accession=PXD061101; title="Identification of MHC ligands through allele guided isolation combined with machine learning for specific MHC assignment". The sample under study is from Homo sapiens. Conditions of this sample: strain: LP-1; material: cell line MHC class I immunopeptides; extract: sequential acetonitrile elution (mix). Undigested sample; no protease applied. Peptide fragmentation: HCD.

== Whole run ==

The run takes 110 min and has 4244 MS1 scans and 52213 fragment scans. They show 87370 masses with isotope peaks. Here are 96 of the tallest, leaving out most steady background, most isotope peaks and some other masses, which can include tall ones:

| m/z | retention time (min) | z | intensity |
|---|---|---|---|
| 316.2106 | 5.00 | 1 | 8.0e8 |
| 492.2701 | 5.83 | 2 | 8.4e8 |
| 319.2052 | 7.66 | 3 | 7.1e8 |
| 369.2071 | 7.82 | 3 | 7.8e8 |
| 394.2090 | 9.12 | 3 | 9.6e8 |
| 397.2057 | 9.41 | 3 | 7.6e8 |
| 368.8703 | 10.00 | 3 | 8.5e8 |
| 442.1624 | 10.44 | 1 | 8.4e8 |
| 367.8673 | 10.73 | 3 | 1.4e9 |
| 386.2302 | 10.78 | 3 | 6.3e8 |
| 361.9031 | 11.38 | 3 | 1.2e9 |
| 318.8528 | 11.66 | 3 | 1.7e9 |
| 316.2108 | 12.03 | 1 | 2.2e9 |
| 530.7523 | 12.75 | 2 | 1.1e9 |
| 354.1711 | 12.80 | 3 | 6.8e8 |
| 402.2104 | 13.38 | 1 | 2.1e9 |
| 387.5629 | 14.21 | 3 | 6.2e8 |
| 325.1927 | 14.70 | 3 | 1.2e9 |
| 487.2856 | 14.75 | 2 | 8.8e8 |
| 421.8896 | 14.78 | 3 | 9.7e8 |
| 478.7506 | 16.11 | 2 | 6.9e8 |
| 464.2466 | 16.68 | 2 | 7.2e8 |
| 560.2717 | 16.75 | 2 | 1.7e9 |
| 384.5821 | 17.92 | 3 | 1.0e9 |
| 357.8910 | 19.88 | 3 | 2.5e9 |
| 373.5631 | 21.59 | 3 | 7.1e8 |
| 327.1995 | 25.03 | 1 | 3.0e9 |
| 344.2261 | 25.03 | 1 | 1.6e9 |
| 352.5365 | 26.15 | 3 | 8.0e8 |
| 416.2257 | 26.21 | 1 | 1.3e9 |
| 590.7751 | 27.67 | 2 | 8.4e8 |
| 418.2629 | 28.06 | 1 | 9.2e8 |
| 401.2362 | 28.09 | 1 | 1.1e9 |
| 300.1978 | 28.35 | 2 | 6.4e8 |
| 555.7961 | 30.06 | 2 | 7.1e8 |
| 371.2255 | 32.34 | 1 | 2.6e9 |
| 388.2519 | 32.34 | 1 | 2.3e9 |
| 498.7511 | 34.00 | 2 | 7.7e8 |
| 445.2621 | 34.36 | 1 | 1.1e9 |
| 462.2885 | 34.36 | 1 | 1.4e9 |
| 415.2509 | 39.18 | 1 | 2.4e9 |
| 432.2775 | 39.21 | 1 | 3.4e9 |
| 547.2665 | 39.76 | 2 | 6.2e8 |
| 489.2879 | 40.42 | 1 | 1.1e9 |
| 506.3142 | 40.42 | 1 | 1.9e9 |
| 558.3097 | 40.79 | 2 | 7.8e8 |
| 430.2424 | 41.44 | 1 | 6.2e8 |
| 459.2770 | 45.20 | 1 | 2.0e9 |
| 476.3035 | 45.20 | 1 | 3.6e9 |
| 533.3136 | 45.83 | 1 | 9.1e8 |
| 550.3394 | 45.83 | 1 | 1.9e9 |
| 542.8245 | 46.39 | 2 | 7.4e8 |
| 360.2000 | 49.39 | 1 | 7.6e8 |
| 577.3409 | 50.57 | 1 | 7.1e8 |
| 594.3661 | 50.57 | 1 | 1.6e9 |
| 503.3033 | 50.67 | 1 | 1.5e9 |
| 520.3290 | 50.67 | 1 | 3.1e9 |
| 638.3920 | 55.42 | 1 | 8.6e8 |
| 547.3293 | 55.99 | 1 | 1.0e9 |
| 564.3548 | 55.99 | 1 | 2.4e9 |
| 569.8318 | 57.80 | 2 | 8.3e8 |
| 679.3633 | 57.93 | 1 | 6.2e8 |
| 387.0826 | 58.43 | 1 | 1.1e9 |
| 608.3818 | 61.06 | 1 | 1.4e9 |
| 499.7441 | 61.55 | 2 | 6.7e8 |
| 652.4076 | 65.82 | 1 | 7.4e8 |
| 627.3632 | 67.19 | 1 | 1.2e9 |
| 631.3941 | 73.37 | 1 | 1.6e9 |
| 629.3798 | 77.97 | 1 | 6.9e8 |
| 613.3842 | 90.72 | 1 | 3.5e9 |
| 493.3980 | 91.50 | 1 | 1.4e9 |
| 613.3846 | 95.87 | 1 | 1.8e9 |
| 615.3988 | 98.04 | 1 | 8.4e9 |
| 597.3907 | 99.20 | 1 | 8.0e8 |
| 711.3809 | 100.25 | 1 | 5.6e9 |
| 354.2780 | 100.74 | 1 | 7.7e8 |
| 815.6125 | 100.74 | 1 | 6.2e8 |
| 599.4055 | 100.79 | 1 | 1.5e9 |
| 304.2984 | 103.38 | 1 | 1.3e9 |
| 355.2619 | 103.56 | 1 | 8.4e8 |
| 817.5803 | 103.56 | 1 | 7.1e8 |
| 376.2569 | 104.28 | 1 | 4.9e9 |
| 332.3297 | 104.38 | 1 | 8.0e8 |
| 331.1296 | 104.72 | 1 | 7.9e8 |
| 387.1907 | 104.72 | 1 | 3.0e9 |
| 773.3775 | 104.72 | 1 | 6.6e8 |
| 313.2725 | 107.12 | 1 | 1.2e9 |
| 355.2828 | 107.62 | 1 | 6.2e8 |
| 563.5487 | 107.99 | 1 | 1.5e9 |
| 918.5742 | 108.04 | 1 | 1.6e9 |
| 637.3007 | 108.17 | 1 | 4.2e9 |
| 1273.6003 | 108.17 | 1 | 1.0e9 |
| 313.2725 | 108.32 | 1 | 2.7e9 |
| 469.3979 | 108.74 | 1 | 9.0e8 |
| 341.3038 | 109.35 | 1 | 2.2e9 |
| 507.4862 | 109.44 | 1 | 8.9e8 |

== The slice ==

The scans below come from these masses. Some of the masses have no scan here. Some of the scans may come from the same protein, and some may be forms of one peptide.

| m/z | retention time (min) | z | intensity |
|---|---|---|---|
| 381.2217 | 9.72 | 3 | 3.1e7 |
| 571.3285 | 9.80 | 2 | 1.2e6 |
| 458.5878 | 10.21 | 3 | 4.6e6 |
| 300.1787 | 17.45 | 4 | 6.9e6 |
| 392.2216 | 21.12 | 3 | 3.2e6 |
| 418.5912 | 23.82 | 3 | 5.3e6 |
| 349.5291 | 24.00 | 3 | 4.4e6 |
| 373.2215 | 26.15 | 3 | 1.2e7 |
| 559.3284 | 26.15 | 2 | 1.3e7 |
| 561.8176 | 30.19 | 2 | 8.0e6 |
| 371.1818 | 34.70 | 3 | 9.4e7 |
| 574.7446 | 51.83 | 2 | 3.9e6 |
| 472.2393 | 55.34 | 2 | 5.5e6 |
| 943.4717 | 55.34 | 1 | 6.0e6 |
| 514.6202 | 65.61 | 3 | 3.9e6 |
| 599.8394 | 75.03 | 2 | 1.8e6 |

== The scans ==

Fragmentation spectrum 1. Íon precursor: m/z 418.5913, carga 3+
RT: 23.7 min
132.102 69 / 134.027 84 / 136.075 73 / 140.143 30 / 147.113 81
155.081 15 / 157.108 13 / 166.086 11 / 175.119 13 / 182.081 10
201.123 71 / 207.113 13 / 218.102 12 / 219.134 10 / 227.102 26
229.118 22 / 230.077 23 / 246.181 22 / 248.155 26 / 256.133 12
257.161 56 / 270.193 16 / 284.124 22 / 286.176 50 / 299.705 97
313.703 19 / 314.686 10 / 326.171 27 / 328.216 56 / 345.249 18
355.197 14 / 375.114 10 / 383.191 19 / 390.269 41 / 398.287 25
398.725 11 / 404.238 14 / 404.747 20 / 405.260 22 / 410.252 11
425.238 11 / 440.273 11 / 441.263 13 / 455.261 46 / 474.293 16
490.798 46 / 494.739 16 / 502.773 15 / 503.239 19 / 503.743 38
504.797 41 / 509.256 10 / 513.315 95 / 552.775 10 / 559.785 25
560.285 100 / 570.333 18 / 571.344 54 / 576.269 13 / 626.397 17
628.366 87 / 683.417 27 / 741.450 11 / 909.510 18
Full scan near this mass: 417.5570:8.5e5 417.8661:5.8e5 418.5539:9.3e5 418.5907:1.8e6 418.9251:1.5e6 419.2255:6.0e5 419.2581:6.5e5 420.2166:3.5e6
Fragment matches:
- y1 +K, 147.11
- y2 +V, 246.18
- y3 +V, 345.25
- y4 +E, 474.29
- y5 +P, 571.34
- y5++, 286.18
- y6 +G, 628.37
- y6++, 314.69
- y7 +I, 741.45
- b2 +RL, 270.19
- b3 +K, 398.29
- b4 +D, 513.32
- b4++, 257.16
- b5 +I, 626.40
- b5++, 313.70
- b6 +G, 683.42
- b8 +PE, 909.51
- b8++, 455.26
- b9++ +V, 504.80
- b4-H2O++, 248.16
- internal-GPE, 284.12
- internal-PEV, 326.17
- internal-DIGP, 383.19
- internal-PEVV, 425.24
Suggested sequence: RLKDIGPEVVK
Est. probability: 99%
From: Peroxisomal multifunctional enzyme type 2 (HSD17B4, P51659)

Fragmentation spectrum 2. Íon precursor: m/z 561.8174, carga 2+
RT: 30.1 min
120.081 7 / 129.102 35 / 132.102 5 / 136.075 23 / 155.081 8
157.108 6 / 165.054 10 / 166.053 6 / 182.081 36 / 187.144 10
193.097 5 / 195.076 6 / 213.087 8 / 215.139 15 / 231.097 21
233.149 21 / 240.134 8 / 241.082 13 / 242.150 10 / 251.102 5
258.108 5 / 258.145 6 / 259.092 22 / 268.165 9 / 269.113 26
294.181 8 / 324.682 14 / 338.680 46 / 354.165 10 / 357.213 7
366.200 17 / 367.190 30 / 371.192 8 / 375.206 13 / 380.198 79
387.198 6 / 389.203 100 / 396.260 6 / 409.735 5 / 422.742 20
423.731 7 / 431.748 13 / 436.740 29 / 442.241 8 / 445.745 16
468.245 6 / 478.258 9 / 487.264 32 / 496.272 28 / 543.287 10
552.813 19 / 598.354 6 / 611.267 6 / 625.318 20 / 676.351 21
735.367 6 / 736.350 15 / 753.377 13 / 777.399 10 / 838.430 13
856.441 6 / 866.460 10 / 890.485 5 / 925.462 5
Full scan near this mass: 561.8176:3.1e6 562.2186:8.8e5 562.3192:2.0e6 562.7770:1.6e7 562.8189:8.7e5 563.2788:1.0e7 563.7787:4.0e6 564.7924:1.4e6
Fragment matches:
- y1 +L, 132.10
- y2 +T, 233.15
- b4, 442.24
- b6 +PH, 676.35
- b6++, 338.68
- b7 +T, 777.40
- b7++, 389.20
- b8 +I, 890.49
- b8++, 445.75
- b9++ +T, 496.27
- y2-H2O, 215.14
- b7-H2O++, 380.20
- b8-H2O++, 436.74
- b9-H2O++, 487.26
- precursor-H2O++, 552.81
Suggested sequence: RPSTPHTITL
Est. probability: 98%
From: Sterol regulatory element-binding protein cleavage-activating protein (SCAP, Q12770)

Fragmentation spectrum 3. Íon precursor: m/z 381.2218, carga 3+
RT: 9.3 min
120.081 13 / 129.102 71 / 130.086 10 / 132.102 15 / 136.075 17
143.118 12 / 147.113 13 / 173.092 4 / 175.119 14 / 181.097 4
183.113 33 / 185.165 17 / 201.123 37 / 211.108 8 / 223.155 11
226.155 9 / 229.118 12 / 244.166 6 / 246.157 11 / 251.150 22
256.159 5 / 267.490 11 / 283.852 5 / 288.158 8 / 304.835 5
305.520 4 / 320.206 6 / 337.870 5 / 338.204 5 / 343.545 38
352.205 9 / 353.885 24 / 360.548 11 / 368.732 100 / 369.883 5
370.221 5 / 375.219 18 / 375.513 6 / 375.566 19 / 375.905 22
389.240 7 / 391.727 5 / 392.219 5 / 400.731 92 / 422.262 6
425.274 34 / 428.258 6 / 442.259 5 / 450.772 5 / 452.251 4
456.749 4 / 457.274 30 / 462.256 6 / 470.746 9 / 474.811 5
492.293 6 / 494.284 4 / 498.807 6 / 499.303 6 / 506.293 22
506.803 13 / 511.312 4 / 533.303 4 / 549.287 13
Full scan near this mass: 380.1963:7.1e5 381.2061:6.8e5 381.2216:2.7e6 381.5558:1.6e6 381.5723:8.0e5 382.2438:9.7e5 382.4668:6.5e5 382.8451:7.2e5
Fragment matches:
- y1 +R, 175.12
- y4++ +PRM[+15.9949], 288.16
- y5++ +K, 352.21
- y6++ +P, 400.73
- y6+++, 267.49
- y7++ +L, 457.27
- y8++ +V, 506.80
- b2 +EV, 229.12
- y4-CH4SO, 511.31
- y4-CH4SO++, 256.16
- y5-CH4SO++, 320.21
- y6-CH4SO++, 368.73
- y6-NH3++, 392.22
- y7-CH4SO++, 425.27
- y8-CH4SO++, 474.81
- b2-H2O, 211.11
- a2, 201.12
- precursor-H2O+++, 375.22
Suggested sequence: EVLPKPRM[+15.9949]R
Est. probability: 99%
From: Cytochrome c oxidase subunit 6C (COX6C, P09669)

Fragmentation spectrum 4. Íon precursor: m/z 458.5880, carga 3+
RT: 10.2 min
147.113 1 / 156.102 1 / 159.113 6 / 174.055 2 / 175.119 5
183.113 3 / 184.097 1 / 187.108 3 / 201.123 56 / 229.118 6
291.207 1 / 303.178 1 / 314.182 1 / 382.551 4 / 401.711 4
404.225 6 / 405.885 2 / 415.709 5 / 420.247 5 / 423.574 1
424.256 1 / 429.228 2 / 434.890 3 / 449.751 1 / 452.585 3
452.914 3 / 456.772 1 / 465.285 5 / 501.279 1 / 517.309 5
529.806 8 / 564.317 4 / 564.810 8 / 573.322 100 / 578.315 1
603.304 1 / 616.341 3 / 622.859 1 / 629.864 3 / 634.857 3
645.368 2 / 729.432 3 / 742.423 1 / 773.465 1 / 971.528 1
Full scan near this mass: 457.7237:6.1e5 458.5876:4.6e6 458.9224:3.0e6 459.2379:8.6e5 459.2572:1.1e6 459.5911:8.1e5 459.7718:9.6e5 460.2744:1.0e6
Fragment matches:
- y1 +R, 175.12
- y2 +Q, 303.18
- y3 +T, 404.23
- y4 +I, 517.31
- y5 +Q, 645.37
- y6 +K, 773.47
- y7++ +R, 465.29
- y8++ +E, 529.81
- y9++ +S, 573.32
- y9+++, 382.55
- y10++ +L, 629.86
- y10+++, 420.25
- b2 +DL, 229.12
- b7++, 429.23
- y5-H2O++, 314.18
- y7-NH3++, 456.77
- y9-H2O++, 564.32
- y9-NH3++, 564.81
- a2, 201.12
- precursor-H2O+++, 452.59
- precursor-NH3+++, 452.91
- internal-SERK, 501.28
Suggested sequence: DLSERKQITQR
Est. probability: 99%
From: Multiple C2 and transmembrane domain-containing protein 2 (MCTP2, Q6DN12)

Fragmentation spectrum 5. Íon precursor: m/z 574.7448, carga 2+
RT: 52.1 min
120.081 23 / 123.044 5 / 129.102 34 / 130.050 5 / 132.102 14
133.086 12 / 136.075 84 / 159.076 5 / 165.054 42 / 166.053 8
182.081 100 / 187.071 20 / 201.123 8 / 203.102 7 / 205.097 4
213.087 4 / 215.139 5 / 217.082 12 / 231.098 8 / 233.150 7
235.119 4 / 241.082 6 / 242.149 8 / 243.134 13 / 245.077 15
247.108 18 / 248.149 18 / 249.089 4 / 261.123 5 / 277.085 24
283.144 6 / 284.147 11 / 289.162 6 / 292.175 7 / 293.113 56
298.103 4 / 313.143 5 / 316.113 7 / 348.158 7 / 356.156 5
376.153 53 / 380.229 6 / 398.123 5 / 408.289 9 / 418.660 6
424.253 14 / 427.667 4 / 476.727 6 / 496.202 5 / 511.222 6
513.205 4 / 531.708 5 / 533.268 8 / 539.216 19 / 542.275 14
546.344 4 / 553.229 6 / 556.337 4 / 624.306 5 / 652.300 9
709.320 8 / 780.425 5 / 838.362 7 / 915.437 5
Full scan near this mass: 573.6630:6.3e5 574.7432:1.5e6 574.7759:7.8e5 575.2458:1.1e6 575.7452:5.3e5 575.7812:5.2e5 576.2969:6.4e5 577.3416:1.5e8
Fragment matches:
- y1 +Y, 182.08
- b2 +M[+15.9949]E, 277.09
- b3 +V, 376.15
- b4 +Y, 539.22
- b5 +L, 652.30
- b6 +G, 709.32
- b7 +E, 838.36
- y2-H2O, 293.11
- b2-CH4SO, 213.09
- a2, 249.09
- a3, 348.16
- a4, 511.22
- a5, 624.31
- internal-GE-CO, 159.08
- internal-GE, 187.07
- internal-GEE-H2O, 298.10
- internal-GEE, 316.11
- immonium Y, 136.08
Suggested sequence: M[+15.9949]EVYLGEEY
Est. probability: 99%
From: ATPase PAAT (PAAT, Q9H8K7)

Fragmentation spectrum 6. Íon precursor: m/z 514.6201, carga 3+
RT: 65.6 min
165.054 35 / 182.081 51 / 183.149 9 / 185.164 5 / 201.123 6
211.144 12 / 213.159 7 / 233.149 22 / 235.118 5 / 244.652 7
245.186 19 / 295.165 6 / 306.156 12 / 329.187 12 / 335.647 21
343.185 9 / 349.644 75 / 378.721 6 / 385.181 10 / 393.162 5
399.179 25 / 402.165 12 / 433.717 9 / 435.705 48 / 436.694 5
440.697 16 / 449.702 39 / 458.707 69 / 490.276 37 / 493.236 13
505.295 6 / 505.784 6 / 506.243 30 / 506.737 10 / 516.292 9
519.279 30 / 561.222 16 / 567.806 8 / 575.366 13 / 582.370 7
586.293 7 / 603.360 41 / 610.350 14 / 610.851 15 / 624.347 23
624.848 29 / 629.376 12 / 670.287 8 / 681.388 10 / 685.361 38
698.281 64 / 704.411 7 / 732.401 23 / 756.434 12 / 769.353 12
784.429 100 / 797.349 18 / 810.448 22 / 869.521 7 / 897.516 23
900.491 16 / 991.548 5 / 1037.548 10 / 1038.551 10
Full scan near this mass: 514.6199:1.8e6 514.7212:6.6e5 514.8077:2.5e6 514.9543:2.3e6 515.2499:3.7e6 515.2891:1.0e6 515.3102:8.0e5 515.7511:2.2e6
Fragment matches:
- y1 +Y, 182.08
- y2 +L, 295.17
- y7, 810.45
- b4, 490.28
- b5 +L, 603.36
- b6 +E, 732.40
- b8 +PA, 900.49
- b9 +H, 1037.55
- b9++, 519.28
- b10++ +P, 567.81
- b11++ +L, 624.35
- a5, 575.37
- a6, 704.41
- internal-PAH, 306.16
- internal-PAHPL, 516.29
- internal-PAHPLL, 629.38
- b11++ 13C, 624.85
- b9 13C, 1038.55
Suggested sequence: RLYGLEPAHPLLY
Est. probability: 99%
From: Probable fibrosin-1 (FBRS, Q9HAH7)

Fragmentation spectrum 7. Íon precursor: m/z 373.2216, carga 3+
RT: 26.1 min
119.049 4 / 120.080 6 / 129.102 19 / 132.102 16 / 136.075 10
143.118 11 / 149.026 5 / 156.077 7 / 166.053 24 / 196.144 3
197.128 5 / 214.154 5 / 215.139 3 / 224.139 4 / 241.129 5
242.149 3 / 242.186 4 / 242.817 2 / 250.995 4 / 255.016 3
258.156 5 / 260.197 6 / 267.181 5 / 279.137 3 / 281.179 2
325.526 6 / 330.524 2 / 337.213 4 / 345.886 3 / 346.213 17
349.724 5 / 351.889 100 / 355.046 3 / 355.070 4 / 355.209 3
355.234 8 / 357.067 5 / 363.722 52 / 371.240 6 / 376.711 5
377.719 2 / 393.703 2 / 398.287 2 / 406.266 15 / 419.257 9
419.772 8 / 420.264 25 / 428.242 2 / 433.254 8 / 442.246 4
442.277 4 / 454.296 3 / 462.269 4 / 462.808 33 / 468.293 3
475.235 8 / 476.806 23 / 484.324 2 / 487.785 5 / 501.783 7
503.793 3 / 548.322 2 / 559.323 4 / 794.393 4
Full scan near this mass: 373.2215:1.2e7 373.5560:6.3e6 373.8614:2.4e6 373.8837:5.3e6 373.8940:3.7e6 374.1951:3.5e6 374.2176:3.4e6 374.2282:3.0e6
Fragment matches:
- y1 +M[+15.9949], 166.05
- y2 +I, 279.14
- y4 +RL, 548.32
- b2 +TR, 258.16
- b3 +L, 371.24
- b4 +A, 442.28
- b6++ +QR, 363.72
- b7++ +L, 420.26
- b8++ +I, 476.81
- y2-CH4SO, 215.14
- y4-CH4SO, 484.32
- b2-NH3, 241.13
- b6-NH3++, 355.21
- b8-NH3++, 468.29
- precursor-CH4SO+++, 351.89
Suggested sequence: TRLAQRLIM[+15.9949]
Est. probability: 99%
From: Sterol regulatory element-binding protein cleavage-activating protein (SCAP, Q12770)

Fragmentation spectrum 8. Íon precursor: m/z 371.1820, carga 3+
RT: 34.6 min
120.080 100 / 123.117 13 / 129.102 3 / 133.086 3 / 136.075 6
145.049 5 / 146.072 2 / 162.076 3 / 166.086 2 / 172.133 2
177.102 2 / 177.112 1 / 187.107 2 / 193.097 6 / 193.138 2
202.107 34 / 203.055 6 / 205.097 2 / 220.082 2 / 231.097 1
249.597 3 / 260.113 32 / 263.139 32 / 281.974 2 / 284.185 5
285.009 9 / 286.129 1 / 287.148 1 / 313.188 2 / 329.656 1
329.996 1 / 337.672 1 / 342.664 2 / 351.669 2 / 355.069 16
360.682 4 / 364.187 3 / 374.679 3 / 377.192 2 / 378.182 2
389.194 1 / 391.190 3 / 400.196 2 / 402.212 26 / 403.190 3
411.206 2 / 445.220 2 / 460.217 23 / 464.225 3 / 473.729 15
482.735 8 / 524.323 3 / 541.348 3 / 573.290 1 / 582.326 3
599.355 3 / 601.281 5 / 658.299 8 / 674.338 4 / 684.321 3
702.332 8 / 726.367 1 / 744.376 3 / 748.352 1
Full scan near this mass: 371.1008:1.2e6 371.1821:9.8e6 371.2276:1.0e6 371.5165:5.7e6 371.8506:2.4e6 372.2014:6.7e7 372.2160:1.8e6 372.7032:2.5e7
Fragment matches: none
Suggested sequence: unidentified

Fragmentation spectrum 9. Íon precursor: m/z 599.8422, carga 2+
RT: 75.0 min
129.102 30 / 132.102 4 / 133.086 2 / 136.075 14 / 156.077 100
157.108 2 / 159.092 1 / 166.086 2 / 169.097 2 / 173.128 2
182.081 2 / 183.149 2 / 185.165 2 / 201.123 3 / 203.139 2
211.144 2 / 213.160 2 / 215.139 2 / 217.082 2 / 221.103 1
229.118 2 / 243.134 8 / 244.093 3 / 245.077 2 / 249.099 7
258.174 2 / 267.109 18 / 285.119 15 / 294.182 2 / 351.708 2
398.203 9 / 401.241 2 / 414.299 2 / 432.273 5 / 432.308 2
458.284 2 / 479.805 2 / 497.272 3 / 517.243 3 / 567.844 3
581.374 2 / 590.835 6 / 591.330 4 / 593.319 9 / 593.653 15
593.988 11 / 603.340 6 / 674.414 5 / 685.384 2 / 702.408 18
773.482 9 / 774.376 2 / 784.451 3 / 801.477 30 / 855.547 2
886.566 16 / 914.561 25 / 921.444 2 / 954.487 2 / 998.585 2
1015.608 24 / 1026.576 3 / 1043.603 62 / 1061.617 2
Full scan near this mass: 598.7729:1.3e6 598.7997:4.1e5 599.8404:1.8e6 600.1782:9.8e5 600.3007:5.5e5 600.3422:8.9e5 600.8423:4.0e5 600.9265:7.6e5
Fragment matches:
- y1 +H, 156.08
- y2 +E, 285.12
- y3 +L, 398.20
- y4 +V, 497.27
- b4, 603.34
- b5 +V, 702.41
- b5++, 351.71
- b6 +V, 801.48
- b6++, 401.24
- b7 +L, 914.56
- b8 +E, 1043.60
- y2-H2O, 267.11
- b5-NH3, 685.38
- b6-NH3, 784.45
- b8-NH3, 1026.58
- a5, 674.41
- a6, 773.48
- a7, 886.57
- a8, 1015.61
- precursor-H2O++, 590.84
- precursor-NH3++, 591.33
- internal-VL-CO, 185.17
- internal-VL, 213.16
- internal-LE-CO, 215.14
- internal-LE, 243.13
- immonium W, 159.09
Suggested sequence: RLFWVVLEH
Est. probability: 99%
From: Oxysterol-binding protein-related protein 1 (OSBPL1A, Q9BXW6)

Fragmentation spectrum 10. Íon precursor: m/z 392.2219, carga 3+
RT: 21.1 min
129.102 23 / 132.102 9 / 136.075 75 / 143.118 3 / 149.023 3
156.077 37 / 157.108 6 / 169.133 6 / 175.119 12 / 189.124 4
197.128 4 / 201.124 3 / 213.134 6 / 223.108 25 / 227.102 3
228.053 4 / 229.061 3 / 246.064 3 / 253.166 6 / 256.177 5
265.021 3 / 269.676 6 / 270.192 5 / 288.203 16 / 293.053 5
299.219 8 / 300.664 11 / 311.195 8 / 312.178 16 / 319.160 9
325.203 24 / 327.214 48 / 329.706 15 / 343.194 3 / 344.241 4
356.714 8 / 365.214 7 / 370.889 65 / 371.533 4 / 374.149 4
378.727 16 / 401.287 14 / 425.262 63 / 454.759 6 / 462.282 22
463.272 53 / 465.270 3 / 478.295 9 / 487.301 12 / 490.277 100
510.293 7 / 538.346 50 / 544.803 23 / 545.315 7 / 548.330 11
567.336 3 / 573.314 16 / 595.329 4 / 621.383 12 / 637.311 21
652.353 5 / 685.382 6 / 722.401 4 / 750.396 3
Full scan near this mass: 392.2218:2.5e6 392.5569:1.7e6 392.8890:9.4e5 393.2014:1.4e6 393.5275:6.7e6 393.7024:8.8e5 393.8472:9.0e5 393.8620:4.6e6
Fragment matches:
- y1 +H, 156.08
- y2 +R, 312.18
- y3 +L, 425.26
- y3++, 213.13
- y4 +I, 538.35
- y4++, 269.68
- y5 +M[+15.9949], 685.38
- y5++, 343.19
- b2 +RV, 256.18
- b3 +A, 327.21
- b4 +Y, 490.28
- b5 +M[+15.9949], 637.31
- b5++, 319.16
- b6 +I, 750.40
- b8++ +LR, 510.29
- y5-CH4SO, 621.38
- y5-CH4SO++, 311.20
- b5-CH4SO, 573.31
- a3, 299.22
- a4, 462.28
- a6, 722.40
- precursor-CH4SO+++, 370.89
- internal-LR, 270.19
- immonium Y, 136.08
Suggested sequence: RVAYM[+15.9949]ILRH
Est. probability: 99%
From: Probable fibrosin-1 (FBRS, Q9HAH7)

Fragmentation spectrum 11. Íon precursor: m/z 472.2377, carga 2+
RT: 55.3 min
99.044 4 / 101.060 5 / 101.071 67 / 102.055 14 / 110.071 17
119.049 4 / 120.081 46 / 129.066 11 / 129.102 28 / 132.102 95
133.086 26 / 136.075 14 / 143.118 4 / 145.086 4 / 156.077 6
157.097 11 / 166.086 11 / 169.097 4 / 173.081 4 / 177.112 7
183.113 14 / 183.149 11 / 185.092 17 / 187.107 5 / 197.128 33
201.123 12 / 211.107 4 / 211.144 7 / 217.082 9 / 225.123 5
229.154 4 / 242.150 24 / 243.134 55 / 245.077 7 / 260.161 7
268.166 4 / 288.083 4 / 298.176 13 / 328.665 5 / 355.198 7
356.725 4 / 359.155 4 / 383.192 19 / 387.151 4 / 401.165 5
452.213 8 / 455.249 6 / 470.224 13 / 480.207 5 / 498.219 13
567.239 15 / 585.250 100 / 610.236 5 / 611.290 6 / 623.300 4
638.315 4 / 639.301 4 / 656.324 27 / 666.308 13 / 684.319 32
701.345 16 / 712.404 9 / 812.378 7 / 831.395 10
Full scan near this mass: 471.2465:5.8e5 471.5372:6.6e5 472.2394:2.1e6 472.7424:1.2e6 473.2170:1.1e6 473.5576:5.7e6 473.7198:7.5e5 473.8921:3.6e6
Fragment matches:
- y1 +L, 132.10
- y2 +Q, 260.16
- b2 +SP, 185.09
- b3 +I, 298.18
- b4 +G, 355.20
- b5 +D, 470.22
- b6 +D, 585.25
- b7 +V, 684.32
- b8 +Q, 812.38
- y2-H2O, 242.15
- y2-NH3, 243.13
- b5-H2O, 452.21
- b6-H2O, 567.24
- b7-H2O, 666.31
- a2, 157.10
- a7, 656.32
- internal-PI-CO, 183.15
- internal-PI, 211.14
- internal-PIG, 268.17
- internal-GDD, 288.08
- internal-PIGD, 383.19
- internal-GDDV, 387.15
- internal-IGDD, 401.17
- internal-PIGDD, 498.22
- immonium Q, 101.07
Suggested sequence: SPIGDDVQL
Est. probability: 99%
From: Rho GTPase-activating protein 5 (ARHGAP5, Q13017)

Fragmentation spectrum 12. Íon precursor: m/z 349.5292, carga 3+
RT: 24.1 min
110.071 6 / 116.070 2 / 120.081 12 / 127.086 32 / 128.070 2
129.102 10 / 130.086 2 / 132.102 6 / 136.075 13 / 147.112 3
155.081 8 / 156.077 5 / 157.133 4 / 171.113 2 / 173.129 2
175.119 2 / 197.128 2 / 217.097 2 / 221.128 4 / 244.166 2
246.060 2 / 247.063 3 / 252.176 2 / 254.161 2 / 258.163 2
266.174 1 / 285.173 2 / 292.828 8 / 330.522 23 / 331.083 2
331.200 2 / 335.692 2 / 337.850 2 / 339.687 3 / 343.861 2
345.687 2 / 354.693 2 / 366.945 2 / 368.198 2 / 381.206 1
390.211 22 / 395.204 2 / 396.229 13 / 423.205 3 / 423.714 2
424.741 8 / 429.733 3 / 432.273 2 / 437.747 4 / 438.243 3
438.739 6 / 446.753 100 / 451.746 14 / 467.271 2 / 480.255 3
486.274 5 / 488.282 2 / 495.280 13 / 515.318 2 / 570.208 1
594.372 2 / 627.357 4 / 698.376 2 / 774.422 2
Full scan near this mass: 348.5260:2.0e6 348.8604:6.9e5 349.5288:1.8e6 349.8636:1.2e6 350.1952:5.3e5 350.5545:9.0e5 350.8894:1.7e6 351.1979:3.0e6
Fragment matches:
- y1 +L, 132.10
- y4 +ERA, 488.28
- y6++ +FR, 396.23
- y7++ +T, 446.75
- y8++ +P, 495.28
- y8+++, 330.52
- b2 +GP, 155.08
- y5-NH3, 627.36
- y6-NH3, 774.42
- y7-H2O++, 437.75
- y7-NH3++, 438.24
- y8-H2O++, 486.27
- a2, 127.09
- immonium F, 120.08
Suggested sequence: GPTFRERAL
Est. probability: 99%
From: Rho family-interacting cell polarization regulator 1 (RIPOR1, Q6ZS17)

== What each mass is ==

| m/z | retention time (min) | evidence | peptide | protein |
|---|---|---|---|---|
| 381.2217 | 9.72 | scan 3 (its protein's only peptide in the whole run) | EVLPKPRM[+15.9949]R | COX6C (rests on one peptide) |
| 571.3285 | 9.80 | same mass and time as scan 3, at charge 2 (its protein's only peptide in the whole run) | EVLPKPRM[+15.9949]R | COX6C (rests on one peptide) |
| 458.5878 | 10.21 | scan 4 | DLSERKQITQR | MCTP2 |
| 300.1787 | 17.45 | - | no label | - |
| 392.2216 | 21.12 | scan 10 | RVAYM[+15.9949]ILRH | FBRS |
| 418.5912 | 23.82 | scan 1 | RLKDIGPEVVK | HSD17B4 |
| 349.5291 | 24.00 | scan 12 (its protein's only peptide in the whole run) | GPTFRERAL | RIPOR1 (rests on one peptide) |
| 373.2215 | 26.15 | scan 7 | TRLAQRLIM[+15.9949] | SCAP |
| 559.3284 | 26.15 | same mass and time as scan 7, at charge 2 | TRLAQRLIM[+15.9949] | SCAP |
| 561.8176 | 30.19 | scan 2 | RPSTPHTITL | SCAP |
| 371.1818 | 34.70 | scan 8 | no label | - |
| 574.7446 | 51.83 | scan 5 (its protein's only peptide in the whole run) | M[+15.9949]EVYLGEEY | PAAT (rests on one peptide) |
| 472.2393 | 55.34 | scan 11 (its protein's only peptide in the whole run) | SPIGDDVQL | ARHGAP5 (rests on one peptide) |
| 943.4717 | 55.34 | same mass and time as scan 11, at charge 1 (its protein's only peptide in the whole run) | SPIGDDVQL | ARHGAP5 (rests on one peptide) |
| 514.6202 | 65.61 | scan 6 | RLYGLEPAHPLLY | FBRS |
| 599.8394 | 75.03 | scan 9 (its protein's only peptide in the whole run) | RLFWVVLEH | OSBPL1A (rests on one peptide) |

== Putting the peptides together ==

- Scans 2 and 7: 2 peptides of Sterol regulatory element-binding protein cleavage-activating protein (SCAP, Q12770). These scans cover residues 481-490 and 513-521 of its 1279 residues.
- Scans 6 and 10: 2 peptides of Probable fibrosin-1 (FBRS, Q9HAH7). These scans cover residues 92-100 and 394-406 of its 460 residues.